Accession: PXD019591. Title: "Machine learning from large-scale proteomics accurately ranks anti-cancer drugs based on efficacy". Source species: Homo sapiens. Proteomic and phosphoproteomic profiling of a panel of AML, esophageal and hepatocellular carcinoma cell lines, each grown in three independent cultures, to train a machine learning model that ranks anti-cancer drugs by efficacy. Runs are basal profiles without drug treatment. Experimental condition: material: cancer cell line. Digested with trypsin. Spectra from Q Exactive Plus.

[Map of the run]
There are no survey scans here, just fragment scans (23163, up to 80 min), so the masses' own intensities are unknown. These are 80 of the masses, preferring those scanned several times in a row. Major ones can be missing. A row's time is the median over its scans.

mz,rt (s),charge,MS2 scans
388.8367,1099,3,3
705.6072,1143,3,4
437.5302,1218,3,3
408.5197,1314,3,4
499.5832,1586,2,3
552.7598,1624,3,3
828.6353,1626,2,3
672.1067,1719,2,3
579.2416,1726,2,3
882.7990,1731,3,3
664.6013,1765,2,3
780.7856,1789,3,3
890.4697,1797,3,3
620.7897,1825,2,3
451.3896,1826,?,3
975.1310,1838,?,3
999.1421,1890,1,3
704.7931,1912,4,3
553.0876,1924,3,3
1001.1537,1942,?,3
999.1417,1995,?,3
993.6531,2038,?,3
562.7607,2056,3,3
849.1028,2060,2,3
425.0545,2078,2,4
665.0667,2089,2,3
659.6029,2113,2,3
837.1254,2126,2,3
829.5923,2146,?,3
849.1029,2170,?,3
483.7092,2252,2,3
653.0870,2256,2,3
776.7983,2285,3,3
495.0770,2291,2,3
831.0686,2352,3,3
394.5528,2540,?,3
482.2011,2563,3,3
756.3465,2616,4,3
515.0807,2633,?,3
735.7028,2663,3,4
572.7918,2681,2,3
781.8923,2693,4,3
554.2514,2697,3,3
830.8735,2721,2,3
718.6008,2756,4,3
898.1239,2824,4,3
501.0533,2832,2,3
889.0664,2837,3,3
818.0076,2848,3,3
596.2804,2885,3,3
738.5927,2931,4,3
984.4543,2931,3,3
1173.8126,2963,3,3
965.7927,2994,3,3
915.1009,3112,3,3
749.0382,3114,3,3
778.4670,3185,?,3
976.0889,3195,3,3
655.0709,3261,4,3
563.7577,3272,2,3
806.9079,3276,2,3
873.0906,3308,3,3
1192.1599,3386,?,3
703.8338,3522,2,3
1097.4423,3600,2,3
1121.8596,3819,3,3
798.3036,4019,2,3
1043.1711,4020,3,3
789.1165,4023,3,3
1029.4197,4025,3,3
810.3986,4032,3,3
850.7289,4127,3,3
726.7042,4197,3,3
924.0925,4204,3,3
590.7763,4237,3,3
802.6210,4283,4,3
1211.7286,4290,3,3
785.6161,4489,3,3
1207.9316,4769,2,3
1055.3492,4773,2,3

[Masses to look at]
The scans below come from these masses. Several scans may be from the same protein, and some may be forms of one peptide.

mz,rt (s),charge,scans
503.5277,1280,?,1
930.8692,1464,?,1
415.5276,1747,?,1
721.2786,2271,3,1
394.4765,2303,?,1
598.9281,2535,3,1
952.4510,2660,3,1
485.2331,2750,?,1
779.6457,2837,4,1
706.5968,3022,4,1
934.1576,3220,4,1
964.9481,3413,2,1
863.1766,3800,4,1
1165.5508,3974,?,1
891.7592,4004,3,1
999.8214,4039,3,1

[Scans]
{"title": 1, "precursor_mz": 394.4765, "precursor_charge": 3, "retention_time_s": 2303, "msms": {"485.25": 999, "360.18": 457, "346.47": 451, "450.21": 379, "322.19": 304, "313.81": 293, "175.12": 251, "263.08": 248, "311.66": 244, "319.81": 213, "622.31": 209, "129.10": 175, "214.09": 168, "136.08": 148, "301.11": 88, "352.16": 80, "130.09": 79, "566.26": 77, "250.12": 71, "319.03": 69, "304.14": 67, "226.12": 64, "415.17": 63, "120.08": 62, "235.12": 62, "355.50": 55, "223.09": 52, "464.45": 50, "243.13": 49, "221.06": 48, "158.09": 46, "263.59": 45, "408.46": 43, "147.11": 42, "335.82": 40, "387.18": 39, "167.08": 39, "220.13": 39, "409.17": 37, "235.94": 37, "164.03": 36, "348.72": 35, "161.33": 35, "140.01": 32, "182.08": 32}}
Sequences that fit:
* S[+79.9663]QS[+79.9663]PHYFR - 99%
Protein: G patch domain-containing protein 8 (GPATCH8, Q9UKJ3)
Assigned peaks: 120.08 is F immonium | 136.08 is Y immonium | 140.01 is a_1 | 158.09 is y_1-NH3 | 175.12 is y_1 | 235.12 is int PH | 243.13 is y_3^2+ | 311.66 is y_4^2+ | 322.19 is y_2 | 360.18 is y_5^2+ | 485.25 is y_3 | 622.31 is y_4

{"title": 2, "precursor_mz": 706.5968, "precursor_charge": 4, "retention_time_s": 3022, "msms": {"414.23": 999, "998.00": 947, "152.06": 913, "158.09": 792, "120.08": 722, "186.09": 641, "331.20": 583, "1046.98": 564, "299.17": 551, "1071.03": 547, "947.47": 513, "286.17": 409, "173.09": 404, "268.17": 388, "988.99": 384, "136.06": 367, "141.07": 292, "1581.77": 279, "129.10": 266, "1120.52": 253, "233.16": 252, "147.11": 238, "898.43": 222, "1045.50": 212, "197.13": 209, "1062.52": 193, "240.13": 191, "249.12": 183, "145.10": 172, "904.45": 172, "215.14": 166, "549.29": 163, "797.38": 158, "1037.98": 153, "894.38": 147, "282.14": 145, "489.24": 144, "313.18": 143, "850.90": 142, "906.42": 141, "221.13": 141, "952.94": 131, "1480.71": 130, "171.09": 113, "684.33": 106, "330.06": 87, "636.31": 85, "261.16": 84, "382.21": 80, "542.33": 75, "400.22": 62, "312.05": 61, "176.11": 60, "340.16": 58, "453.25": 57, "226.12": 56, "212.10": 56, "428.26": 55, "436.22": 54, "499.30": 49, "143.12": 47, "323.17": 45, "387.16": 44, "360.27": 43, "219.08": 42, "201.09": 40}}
Sequences that fit:
* NALTALFTSSGRPPSQPNTQDKT[+79.9663]PSK - 80%
* NALTALFTSSGRPPSQPNTQDKTPS[+79.9663]K - 5%
Protein: Cip1-interacting zinc finger protein (CIZ1, Q9ULV3)
Assigned peaks, assuming the first: 120.08 is F immonium | 129.10 is y_1-H2O | 145.10 is int TA-CO | 147.11 is y_1 | 158.09 is a_2 | 173.09 is int TA | 186.09 is b_2 | 197.13 is int LT-H2O | 212.10 is int PN | 215.14 is int LT | 221.13 is int FT-CO | 226.12 is int QP | 233.16 is int LF-CO | 249.12 is int FT | 261.16 is int LF | 268.17 is int ALT-H2O | 282.14 is b_3-NH3 | 286.17 is int ALT | 299.17 is b_3 | 313.18 is y_3-H2O | 331.20 is y_3 | 340.16 is int QPN | 382.21 is b_4-H2O | 400.22 is b_4 | 414.23 is y_4-H3PO4 | 453.25 is b_5-H2O | 542.33 is y_5-H3PO4 | 549.29 is y_10-H3PO4^2+ | 684.33 is int PNTQDK | 947.47 is y_18-H3PO4^2+ | 952.94 is y_17^2+ | 998.00 is y_19-H3PO4^2+ | 1037.98 is y_19-H2O^2+ | 1046.98 is y_19^2+ | 1120.52 is y_20^2+

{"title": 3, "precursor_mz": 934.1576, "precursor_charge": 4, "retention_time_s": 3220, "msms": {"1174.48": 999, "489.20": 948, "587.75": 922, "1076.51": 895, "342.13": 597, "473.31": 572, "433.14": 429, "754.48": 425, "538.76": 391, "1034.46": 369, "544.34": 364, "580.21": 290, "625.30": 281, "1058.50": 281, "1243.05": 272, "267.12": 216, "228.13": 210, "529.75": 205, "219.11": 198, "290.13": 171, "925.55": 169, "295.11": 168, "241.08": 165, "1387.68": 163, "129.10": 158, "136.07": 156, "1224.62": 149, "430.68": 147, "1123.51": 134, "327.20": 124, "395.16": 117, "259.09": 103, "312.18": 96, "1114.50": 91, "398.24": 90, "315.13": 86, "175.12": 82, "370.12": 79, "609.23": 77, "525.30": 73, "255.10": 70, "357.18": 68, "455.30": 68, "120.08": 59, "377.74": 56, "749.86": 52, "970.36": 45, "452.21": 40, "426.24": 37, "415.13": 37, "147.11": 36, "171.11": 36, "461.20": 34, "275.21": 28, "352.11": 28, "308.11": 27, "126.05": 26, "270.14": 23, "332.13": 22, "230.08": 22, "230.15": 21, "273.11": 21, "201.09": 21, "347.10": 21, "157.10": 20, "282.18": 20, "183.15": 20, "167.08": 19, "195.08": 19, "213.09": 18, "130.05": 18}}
Sequences that fit:
* YMAENPTAGVVQEEEEDNLEYDS[+79.9663]DGNPIAPTKK - 90%
Protein: ATP-dependent RNA helicase DDX42 (DDX42, Q86XP3)
Assigned peaks: 129.10 is y_1-H2O | 136.07 is Y immonium | 147.11 is y_1 | 228.13 is int AGV | 267.12 is a_2 | 270.14 is int PTA | 275.21 is y_2 | 282.18 is int PIA | 295.11 is b_2 | 315.13 is int AEN | 327.20 is int VVQ | 332.13 is int MAE | 357.18 is int VQE | 377.74 is y_7^2+ | 398.24 is int APTK | 426.24 is int PTAGV | 455.30 is y_4-H2O | 473.31 is y_4 | 525.30 is int PTAGVV | 544.34 is y_5 | 609.23 is b_5 | 754.48 is y_7 | 925.55 is y_9 | 1034.46 is b_10 | 1224.62 is y_12-H3PO4 | 1387.68 is y_13-H3PO4

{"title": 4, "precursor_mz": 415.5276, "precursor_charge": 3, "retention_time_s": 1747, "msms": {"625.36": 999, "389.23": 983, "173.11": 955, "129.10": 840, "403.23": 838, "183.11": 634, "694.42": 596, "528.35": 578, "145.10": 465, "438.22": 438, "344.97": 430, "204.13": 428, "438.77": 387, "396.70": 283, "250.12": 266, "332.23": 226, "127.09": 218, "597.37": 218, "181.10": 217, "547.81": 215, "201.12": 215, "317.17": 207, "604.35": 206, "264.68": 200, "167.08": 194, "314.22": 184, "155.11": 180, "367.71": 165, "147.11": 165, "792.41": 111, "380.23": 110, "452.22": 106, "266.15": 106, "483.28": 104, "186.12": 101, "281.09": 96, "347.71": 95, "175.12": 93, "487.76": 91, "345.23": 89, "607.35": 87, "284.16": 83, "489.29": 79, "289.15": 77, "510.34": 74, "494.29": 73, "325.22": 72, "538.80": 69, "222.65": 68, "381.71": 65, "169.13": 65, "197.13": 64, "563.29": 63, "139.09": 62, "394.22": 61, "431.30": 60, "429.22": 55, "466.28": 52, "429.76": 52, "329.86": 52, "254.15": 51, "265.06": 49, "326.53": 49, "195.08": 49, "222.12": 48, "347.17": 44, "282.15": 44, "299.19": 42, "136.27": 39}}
Sequences that fit:
* ATVT[+79.9663]PS[+79.9663]PVKGK - 95%
Protein: Nuclear ubiquitous casein and cyclin-dependent kinase substrate 1 (NUCKS1, Q9H1E3)
Assigned peaks: 129.10 is y_1-H2O | 145.10 is a_2 | 147.11 is y_1 | 186.12 is y_2-H2O | 204.13 is y_2 | 254.15 is b_3-H2O | 264.68 is y_5^2+ | 299.19 is y_6-H3PO4^2+ | 314.22 is y_3-H2O | 325.22 is int PVK | 332.23 is y_3 | 347.71 is y_7-H3PO4^2+ | 396.70 is y_7^2+ | 431.30 is y_4 | 438.22 is y_8-H3PO4^2+ | 487.76 is y_9-H3PO4^2+ | 528.35 is y_5 | 597.37 is y_6-H3PO4 | 694.42 is y_7-H3PO4 | 792.41 is y_7

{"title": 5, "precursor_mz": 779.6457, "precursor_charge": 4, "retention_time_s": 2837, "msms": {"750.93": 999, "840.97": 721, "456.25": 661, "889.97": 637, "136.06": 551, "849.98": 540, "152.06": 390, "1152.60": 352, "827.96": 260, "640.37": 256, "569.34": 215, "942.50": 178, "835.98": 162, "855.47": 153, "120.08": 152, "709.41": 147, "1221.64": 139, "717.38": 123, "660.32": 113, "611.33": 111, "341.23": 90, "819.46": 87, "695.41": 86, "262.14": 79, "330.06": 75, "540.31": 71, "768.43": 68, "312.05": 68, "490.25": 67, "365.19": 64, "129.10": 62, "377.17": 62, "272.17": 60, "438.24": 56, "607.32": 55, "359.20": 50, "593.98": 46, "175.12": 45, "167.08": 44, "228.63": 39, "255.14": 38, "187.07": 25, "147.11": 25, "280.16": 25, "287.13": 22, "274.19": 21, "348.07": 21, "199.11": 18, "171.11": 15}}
Sequences that fit:
* ALRPPHGPPRPGALT[+79.9663]PTPS[+79.9663]LSSQALPSPR - 90%
Protein: Endothelial cell-selective adhesion molecule (ESAM, Q96AP7)
Assigned peaks: 171.11 is int PT-CO | 175.12 is y_1 | 199.11 is int PT | 228.63 is y_4^2+ | 255.14 is y_2-NH3 | 272.17 is y_2 | 287.13 is int SQA | 341.23 is b_3 | 359.20 is y_3 | 438.24 is y_4-H2O | 456.25 is y_4 | 540.31 is b_10^2+ | 569.34 is y_5 | 611.33 is y_12-H3PO4^2+ | 640.37 is y_6 | 660.32 is y_12^2+ | 709.41 is b_14^2+ | 750.93 is b_15-H3PO4^2+ | 768.43 is y_7 | 849.98 is b_17-H3PO4^2+ | 855.47 is y_8 | 889.97 is b_17-H2O^2+ | 942.50 is y_9
Looks chimeric with: INHLEYEDQYKDDNFGEGNDGGILDDK [z=4] - 147.11 is y_1 | 262.14 is y_2 | 365.19 is b_3 | 377.17 is y_3 | 490.25 is y_4 | 607.32 is b_5 | 717.38 is y_7

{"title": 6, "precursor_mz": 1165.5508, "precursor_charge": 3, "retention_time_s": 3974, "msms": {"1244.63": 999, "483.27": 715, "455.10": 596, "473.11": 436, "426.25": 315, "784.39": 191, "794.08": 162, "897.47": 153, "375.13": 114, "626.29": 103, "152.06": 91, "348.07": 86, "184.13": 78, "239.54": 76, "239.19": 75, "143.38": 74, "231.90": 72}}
Sequences that fit:
* ILHTLLAS[+79.9663]GEDALDFTQESEPSYISDVGPPGR - 20%
* ILHTLLASGEDALDFTQES[+79.9663]EPSYISDVGPPGR - 15%
* ILHT[+79.9663]LLASGEDALDFTQESEPSYISDVGPPGR - 15%
* ILHTLLASGEDALDFT[+79.9663]QESEPSYISDVGPPGR - 5%
Protein: Nuclear pore complex protein Nup93 (NUP93, Q8N1F7), if the peptide is right
Assigned peaks, assuming the first: 426.25 is y_4 | 483.27 is y_5 | 784.39 is y_8 | 897.47 is y_9 | 1244.63 is y_12

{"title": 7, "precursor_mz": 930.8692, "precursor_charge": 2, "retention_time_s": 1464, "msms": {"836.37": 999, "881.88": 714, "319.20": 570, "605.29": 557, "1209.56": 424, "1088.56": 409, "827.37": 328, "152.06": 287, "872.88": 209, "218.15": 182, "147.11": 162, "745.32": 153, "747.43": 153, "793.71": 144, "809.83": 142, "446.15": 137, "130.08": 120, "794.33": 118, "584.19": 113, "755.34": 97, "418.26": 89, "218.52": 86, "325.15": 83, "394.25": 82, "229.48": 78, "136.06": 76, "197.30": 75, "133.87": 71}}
Sequences that fit:
* GSEGDC[+57.0215]S[+79.9663]PEDKNSVTAK - 99%
Protein: G patch domain-containing protein 8 (GPATCH8, Q9UKJ3)
Assigned peaks: 130.08 is y_1-NH3 | 147.11 is y_1 | 218.15 is y_2 | 319.20 is y_3 | 418.26 is y_4 | 446.15 is b_5 | 745.32 is y_14-H3PO4^2+ | 747.43 is y_7 | 794.33 is y_14^2+ | 881.88 is p-H3PO4^2+ | 1088.56 is y_10

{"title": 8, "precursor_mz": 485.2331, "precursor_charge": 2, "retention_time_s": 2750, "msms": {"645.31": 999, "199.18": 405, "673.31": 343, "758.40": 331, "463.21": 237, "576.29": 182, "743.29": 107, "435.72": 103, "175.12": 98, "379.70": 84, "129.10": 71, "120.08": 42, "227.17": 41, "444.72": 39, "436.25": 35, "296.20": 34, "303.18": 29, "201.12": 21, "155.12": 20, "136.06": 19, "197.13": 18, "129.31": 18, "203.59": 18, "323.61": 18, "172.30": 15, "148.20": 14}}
Sequences that fit:
* LIS[+79.9663]LC[+57.0215]QR - 99%
Protein: Death-associated protein kinase 1 (DAPK1, P53355)
Assigned peaks: 175.12 is y_1 | 199.18 is a_2 | 227.17 is b_2 | 296.20 is b_3-H3PO4 | 303.18 is y_2 | 379.70 is y_6-H3PO4^2+ | 436.25 is p-H3PO4^2+ | 463.21 is y_3 | 576.29 is y_4 | 645.31 is y_5-H3PO4 | 743.29 is y_5 | 758.40 is y_6-H3PO4

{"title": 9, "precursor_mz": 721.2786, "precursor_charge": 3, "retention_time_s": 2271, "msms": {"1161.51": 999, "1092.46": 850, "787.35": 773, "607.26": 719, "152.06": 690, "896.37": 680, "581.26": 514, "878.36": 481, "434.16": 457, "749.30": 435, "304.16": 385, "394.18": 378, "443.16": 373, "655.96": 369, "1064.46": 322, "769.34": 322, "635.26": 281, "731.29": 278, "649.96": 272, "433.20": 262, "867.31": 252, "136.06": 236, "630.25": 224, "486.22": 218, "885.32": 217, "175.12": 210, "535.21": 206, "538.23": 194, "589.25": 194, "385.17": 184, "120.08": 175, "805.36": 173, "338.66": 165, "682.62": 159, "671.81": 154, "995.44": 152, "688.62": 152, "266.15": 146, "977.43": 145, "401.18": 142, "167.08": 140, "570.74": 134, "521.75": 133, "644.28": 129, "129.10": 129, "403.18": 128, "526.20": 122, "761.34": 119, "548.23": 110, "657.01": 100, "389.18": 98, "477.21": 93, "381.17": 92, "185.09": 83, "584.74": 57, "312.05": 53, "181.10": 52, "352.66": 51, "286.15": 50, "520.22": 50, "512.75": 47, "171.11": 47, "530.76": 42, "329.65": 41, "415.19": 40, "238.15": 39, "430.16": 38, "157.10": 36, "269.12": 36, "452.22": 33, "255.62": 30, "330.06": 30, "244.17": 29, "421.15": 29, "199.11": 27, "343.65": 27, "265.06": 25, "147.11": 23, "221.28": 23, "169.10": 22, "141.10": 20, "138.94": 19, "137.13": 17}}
Sequences that fit:
* ERDHS[+79.9663]PTPS[+79.9663]VFNSDEER - 98%
Protein: Pre-mRNA 3'-end-processing factor FIP1 (FIP1L1, Q6UN15)
Assigned peaks: 120.08 is F immonium | 171.11 is int PT-CO | 175.12 is y_1 | 181.10 is int PT-H2O | 199.11 is int PT | 265.06 is int S[+79.9663]P | 269.12 is b_2-NH3 | 286.15 is b_2 | 304.16 is y_2 | 352.66 is b_6-H3PO4^2+ | 401.18 is b_3 | 403.18 is b_7-H3PO4^2+ | 415.19 is y_3-H2O | 433.20 is y_3 | 443.16 is b_7-H2O^2+ | 520.22 is b_4-H2O | 535.21 is b_9-H3PO4^2+ | 538.23 is b_4 | 548.23 is y_4 | 581.26 is y_10-H3PO4^2+ | 584.74 is b_10-H3PO4^2+ | 607.26 is b_5-H3PO4 | 630.25 is y_10^2+ | 635.26 is y_5 | 688.62 is p-H3PO4^3+ | 731.29 is y_6-H2O | 749.30 is y_6 | 805.36 is b_7-H3PO4 | 878.36 is y_7-H2O | 885.32 is b_7-H2O | 896.37 is y_7 | 977.43 is y_8-H2O | 995.44 is y_8 | 1064.46 is y_9-H3PO4 | 1161.51 is y_10-H3PO4

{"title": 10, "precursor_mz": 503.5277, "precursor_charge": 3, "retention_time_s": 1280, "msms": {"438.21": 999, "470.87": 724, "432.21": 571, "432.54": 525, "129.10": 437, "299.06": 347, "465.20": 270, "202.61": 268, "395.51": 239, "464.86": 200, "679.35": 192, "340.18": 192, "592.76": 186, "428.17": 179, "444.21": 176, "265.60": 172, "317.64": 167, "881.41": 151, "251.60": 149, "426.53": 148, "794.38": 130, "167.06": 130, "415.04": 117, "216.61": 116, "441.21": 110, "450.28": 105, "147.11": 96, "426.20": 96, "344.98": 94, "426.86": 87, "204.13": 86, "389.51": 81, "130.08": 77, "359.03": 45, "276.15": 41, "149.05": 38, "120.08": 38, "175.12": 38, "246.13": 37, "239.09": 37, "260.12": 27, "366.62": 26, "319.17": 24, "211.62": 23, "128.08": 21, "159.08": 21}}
Sequences that fit:
* S[+79.9663]RS[+79.9663]HSDNDRFK - 99%
Protein: Serine/arginine-rich splicing factor 10 (SRSF10, O75494)
Assigned peaks: 120.08 is F immonium | 129.10 is y_1-H2O | 130.08 is y_1-NH3 | 147.11 is y_1 | 265.60 is b_4-H3PO4^2+ | 340.18 is y_5^2+ | 366.62 is b_6-H3PO4^2+ | 432.21 is y_7-H2O^2+ | 441.21 is y_7^2+ | 450.28 is y_3 | 470.87 is p-H3PO4^3+ | 679.35 is y_5 | 794.38 is y_6 | 881.41 is y_7

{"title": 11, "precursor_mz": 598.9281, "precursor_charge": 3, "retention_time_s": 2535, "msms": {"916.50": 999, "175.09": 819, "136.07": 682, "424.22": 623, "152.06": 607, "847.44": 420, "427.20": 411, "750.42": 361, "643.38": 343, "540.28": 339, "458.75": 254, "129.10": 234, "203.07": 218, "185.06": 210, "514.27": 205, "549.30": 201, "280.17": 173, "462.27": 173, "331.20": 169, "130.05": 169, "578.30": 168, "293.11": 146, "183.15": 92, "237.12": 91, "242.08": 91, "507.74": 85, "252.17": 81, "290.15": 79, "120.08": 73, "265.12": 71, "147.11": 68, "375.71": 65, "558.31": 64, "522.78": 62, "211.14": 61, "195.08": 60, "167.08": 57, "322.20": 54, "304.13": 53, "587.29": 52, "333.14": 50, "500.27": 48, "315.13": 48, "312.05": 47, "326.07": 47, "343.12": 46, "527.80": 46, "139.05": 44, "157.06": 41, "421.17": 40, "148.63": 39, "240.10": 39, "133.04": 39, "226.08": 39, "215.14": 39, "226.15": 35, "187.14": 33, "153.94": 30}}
Sequences that fit:
* DSGTYEQPS[+79.9663]PLIHDR - 99%
Protein: Platelet endothelial aggregation receptor 1 (PEAR1, Q5VY43)
Assigned peaks: 185.06 is b_2-H2O | 203.07 is b_2 | 242.08 is b_3-H2O | 290.15 is y_2 | 343.12 is b_4-H2O | 375.71 is y_6^2+ | 427.20 is y_3 | 458.75 is y_8-H3PO4^2+ | 507.74 is y_8^2+ | 522.78 is y_9-H3PO4^2+ | 540.28 is y_4 | 750.42 is y_6 | 916.50 is y_8-H3PO4

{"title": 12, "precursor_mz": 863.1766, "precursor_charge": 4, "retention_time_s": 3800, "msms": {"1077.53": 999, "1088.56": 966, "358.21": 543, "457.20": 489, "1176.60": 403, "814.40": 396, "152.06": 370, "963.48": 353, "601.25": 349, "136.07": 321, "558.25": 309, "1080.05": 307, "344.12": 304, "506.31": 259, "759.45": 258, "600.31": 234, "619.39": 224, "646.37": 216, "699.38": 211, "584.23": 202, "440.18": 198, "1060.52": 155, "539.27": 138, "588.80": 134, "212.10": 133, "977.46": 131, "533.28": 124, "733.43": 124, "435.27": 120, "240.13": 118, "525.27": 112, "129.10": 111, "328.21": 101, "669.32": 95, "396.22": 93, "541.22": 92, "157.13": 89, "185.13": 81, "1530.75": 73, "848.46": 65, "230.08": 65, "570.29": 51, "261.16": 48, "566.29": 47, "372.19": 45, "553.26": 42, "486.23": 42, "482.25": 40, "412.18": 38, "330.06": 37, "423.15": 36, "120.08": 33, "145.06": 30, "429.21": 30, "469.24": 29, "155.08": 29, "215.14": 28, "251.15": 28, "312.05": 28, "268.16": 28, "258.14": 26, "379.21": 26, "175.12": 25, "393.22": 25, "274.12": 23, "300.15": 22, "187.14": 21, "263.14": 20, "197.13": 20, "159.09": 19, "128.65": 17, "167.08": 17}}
Sequences that fit:
* AIIHAINDDNVPGLQHLLGS[+79.9663]LSNYDVNQPNK - 50%
* AIIHAINDDNVPGLQHLLGSLS[+79.9663]NYDVNQPNK - 50%
Protein: Death-associated protein kinase 1 (DAPK1, P53355)
Assigned peaks, assuming the first: 129.10 is y_1-H2O | 155.08 is int PG | 157.13 is a_2 | 185.13 is b_2 | 197.13 is int VP | 212.10 is int PN | 230.08 is int ND | 251.15 is int IH | 261.16 is y_2 | 268.16 is int PGL | 358.21 is y_3 | 379.21 is int LQH | 396.22 is int PGLQ | 435.27 is b_4 | 457.20 is int DVNQ | 469.24 is y_4-NH3 | 482.25 is b_9^2+ | 506.31 is b_5 | 533.28 is int PGLQH | 539.27 is b_10^2+ | 588.80 is b_11^2+ | 600.31 is y_5 | 619.39 is b_6 | 646.37 is int PGLQHL | 699.38 is y_6 | 733.43 is b_7 | 814.40 is y_7 | 848.46 is b_8 | 963.48 is b_9 | 977.46 is y_8 | 1060.52 is y_18^2+ | 1077.53 is b_10 | 1080.05 is b_20^2+ | 1088.56 is y_20-H3PO4^2+ | 1176.60 is b_11 | 1530.75 is y_14-H3PO4

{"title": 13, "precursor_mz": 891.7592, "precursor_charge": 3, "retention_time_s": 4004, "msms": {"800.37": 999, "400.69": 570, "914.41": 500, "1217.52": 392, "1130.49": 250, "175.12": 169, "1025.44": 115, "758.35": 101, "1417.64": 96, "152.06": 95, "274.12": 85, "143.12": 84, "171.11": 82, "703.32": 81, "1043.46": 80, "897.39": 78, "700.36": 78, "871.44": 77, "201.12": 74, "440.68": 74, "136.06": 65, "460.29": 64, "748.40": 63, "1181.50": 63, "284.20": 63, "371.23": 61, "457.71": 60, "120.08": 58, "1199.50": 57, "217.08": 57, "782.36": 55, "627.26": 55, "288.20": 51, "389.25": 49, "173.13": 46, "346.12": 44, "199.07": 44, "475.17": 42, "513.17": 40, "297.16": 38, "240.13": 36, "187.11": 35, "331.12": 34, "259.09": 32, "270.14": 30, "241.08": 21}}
Sequences that fit:
* GLISEEELGASVASLSSENPY[+79.9663]ATIR - 99%
Protein: Platelet endothelial aggregation receptor 1 (PEAR1, Q5VY43)
Assigned peaks: 143.12 is a_2 | 171.11 is b_2 | 173.13 is int IS-CO | 175.12 is y_1 | 187.11 is int SV | 199.07 is int SE-H2O | 201.12 is int IS | 217.08 is int SE | 241.08 is int EE-H2O | 259.09 is int EE | 284.20 is b_3 | 288.20 is y_2 | 331.12 is int SEN | 346.12 is int SEE | 371.23 is b_4 | 389.25 is y_3 | 400.69 is y_6^2+ | 457.71 is y_7^2+ | 460.29 is y_4 | 475.17 is int SEEE | 513.17 is int PY[+79.9663]AT | 703.32 is y_5 | 758.35 is b_7 | 782.36 is y_6-H2O | 800.37 is y_6 | 871.44 is b_8 | 897.39 is y_7-NH3 | 914.41 is y_7 | 1025.44 is y_8-H2O | 1043.46 is y_8 | 1130.49 is y_9 | 1199.50 is y_10-H2O | 1217.52 is y_10 | 1417.64 is y_12

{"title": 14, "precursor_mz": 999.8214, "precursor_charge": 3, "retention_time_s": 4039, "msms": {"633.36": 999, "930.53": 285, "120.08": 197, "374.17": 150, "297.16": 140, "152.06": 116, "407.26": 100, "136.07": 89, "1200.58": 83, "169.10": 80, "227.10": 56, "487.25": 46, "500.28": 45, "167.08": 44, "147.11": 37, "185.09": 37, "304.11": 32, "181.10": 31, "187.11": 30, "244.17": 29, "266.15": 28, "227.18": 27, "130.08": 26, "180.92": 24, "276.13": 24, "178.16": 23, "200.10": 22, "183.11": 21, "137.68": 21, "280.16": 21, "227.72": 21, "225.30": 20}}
Sequences that fit:
* VSESPSPVTTNTPAQFASVS[+79.9663]PTVPEFLK - 85%
Protein: Myocardin-related transcription factor B (MRTFB, Q9ULH7)
Assigned peaks: 120.08 is F immonium | 130.08 is y_1-NH3 | 147.11 is y_1 | 167.08 is int SP-H2O | 169.10 is b_2-H2O | 185.09 is int SP | 187.11 is b_2 | 200.10 is int AQ | 227.10 is int PE | 297.16 is int PAQ | 304.11 is int SES | 374.17 is int PEF | 407.26 is y_3 | 487.25 is int PEFL | 500.28 is y_9-H3PO4^2+ | 633.36 is y_5 | 930.53 is y_8 | 1200.58 is b_12

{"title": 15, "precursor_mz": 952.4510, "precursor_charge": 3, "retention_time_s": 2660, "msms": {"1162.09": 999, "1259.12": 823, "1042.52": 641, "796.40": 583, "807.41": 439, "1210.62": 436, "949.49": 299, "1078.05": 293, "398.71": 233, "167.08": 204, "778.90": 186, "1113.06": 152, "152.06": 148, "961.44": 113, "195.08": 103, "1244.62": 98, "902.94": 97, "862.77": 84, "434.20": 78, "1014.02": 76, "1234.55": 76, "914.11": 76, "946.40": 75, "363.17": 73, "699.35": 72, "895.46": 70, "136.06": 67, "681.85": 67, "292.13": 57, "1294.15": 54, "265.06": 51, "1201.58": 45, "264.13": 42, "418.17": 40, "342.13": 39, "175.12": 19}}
Sequences that fit:
* GNPS[+79.9663]PPAAGEGQRPPPPLC[+57.0215]VPGGGGGAPAR - 90%
Protein: Tetratricopeptide repeat protein 9A (TTC9, Q92623)
Assigned peaks: 175.12 is y_1 | 265.06 is int PS[+79.9663] | 398.71 is y_10^2+ | 681.85 is y_15^2+ | 699.35 is y_9 | 778.90 is y_17^2+ | 796.40 is y_10 | 949.49 is y_20^2+ | 1014.02 is y_21^2+ | 1042.52 is y_22^2+ | 1078.05 is y_23^2+ | 1162.09 is y_25^2+ | 1201.58 is b_13-H3PO4 | 1210.62 is y_26^2+

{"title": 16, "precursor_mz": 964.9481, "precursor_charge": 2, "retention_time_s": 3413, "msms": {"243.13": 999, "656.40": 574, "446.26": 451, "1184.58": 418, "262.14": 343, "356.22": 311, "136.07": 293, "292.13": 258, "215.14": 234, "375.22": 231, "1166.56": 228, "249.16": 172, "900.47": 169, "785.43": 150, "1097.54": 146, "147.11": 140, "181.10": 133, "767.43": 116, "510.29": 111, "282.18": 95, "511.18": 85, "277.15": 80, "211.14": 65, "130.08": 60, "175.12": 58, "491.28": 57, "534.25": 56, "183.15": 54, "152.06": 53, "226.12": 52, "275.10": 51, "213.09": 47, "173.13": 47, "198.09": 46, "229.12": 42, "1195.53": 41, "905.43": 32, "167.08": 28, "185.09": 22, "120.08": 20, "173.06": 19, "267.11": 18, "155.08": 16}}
Sequences that fit:
* LEIYQSS[+79.9663]QDEPIALDK - 98%
Protein: Nucleolar protein 4-like (NOL4L, Q96MY1)
Assigned peaks: 130.08 is y_1-NH3 | 136.07 is Y immonium | 147.11 is y_1 | 183.15 is int PI-CO | 211.14 is int PI | 215.14 is a_2 | 229.12 is int LD | 243.13 is b_2 | 249.16 is int IY-CO | 262.14 is y_2 | 277.15 is int IY | 282.18 is int PIA | 292.13 is int YQ | 356.22 is b_3 | 375.22 is y_3 | 446.26 is y_4 | 510.29 is int PIALD | 534.25 is int EIYQ | 656.40 is y_6 | 767.43 is y_7-H2O | 785.43 is y_7 | 900.47 is y_8 | 1097.54 is y_10-H3PO4 | 1184.58 is y_11-H3PO4 | 1195.53 is y_10

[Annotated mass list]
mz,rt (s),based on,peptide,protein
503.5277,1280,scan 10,S[+79.9663]RS[+79.9663]HSDNDRFK,SRSF10
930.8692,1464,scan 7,GSEGDC[+57.0215]S[+79.9663]PEDKNSVTAK,GPATCH8
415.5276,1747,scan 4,ATVT[+79.9663]PS[+79.9663]PVKGK,NUCKS1
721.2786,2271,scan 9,ERDHS[+79.9663]PTPS[+79.9663]VFNSDEER,FIP1L1
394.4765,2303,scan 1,S[+79.9663]QS[+79.9663]PHYFR,GPATCH8
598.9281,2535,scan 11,DSGTYEQPS[+79.9663]PLIHDR,PEAR1
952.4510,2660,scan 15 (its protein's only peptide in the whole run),GNPS[+79.9663]PPAAGEGQRPPPPLC[+57.0215]VPGGGGGAPAR,TTC9 (rests on one peptide)
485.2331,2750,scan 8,LIS[+79.9663]LC[+57.0215]QR,DAPK1
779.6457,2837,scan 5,ALRPPHGPPRPGALT[+79.9663]PTPS[+79.9663]LSSQALPSPR,ESAM
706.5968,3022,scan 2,NALTALFTSSGRPPSQPNTQDKT[+79.9663]PSK (site uncertain),CIZ1
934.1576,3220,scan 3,YMAENPTAGVVQEEEEDNLEYDS[+79.9663]DGNPIAPTKK,DDX42
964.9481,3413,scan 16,LEIYQSS[+79.9663]QDEPIALDK,NOL4L
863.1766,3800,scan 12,AIIHAINDDNVPGLQHLLGS[+79.9663]LSNYDVNQPNK (site uncertain),DAPK1
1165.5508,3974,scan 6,ILHTLLAS[+79.9663]GEDALDFTQESEPSYISDVGPPGR (only a guess),"NUP93, if the peptide is right"
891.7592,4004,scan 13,GLISEEELGASVASLSSENPY[+79.9663]ATIR,PEAR1
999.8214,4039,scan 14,VSESPSPVTTNTPAQFASVS[+79.9663]PTVPEFLK,MRTFB

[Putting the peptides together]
- Scans 1 and 7: 2 peptides of G patch domain-containing protein 8 (GPATCH8, Q9UKJ3). These scans cover residues 1033-1040 and 1075-1091 of its 1502 residues.
- Scans 8 and 12: 2 peptides of Death-associated protein kinase 1 (DAPK1, P53355). These scans cover residues 311-317 and 347-377 of its 1430 residues.
- Scans 11 and 13: 2 peptides of Platelet endothelial aggregation receptor 1 (PEAR1, Q5VY43). These scans cover residues 905-929 and 975-989 of its 1037 residues.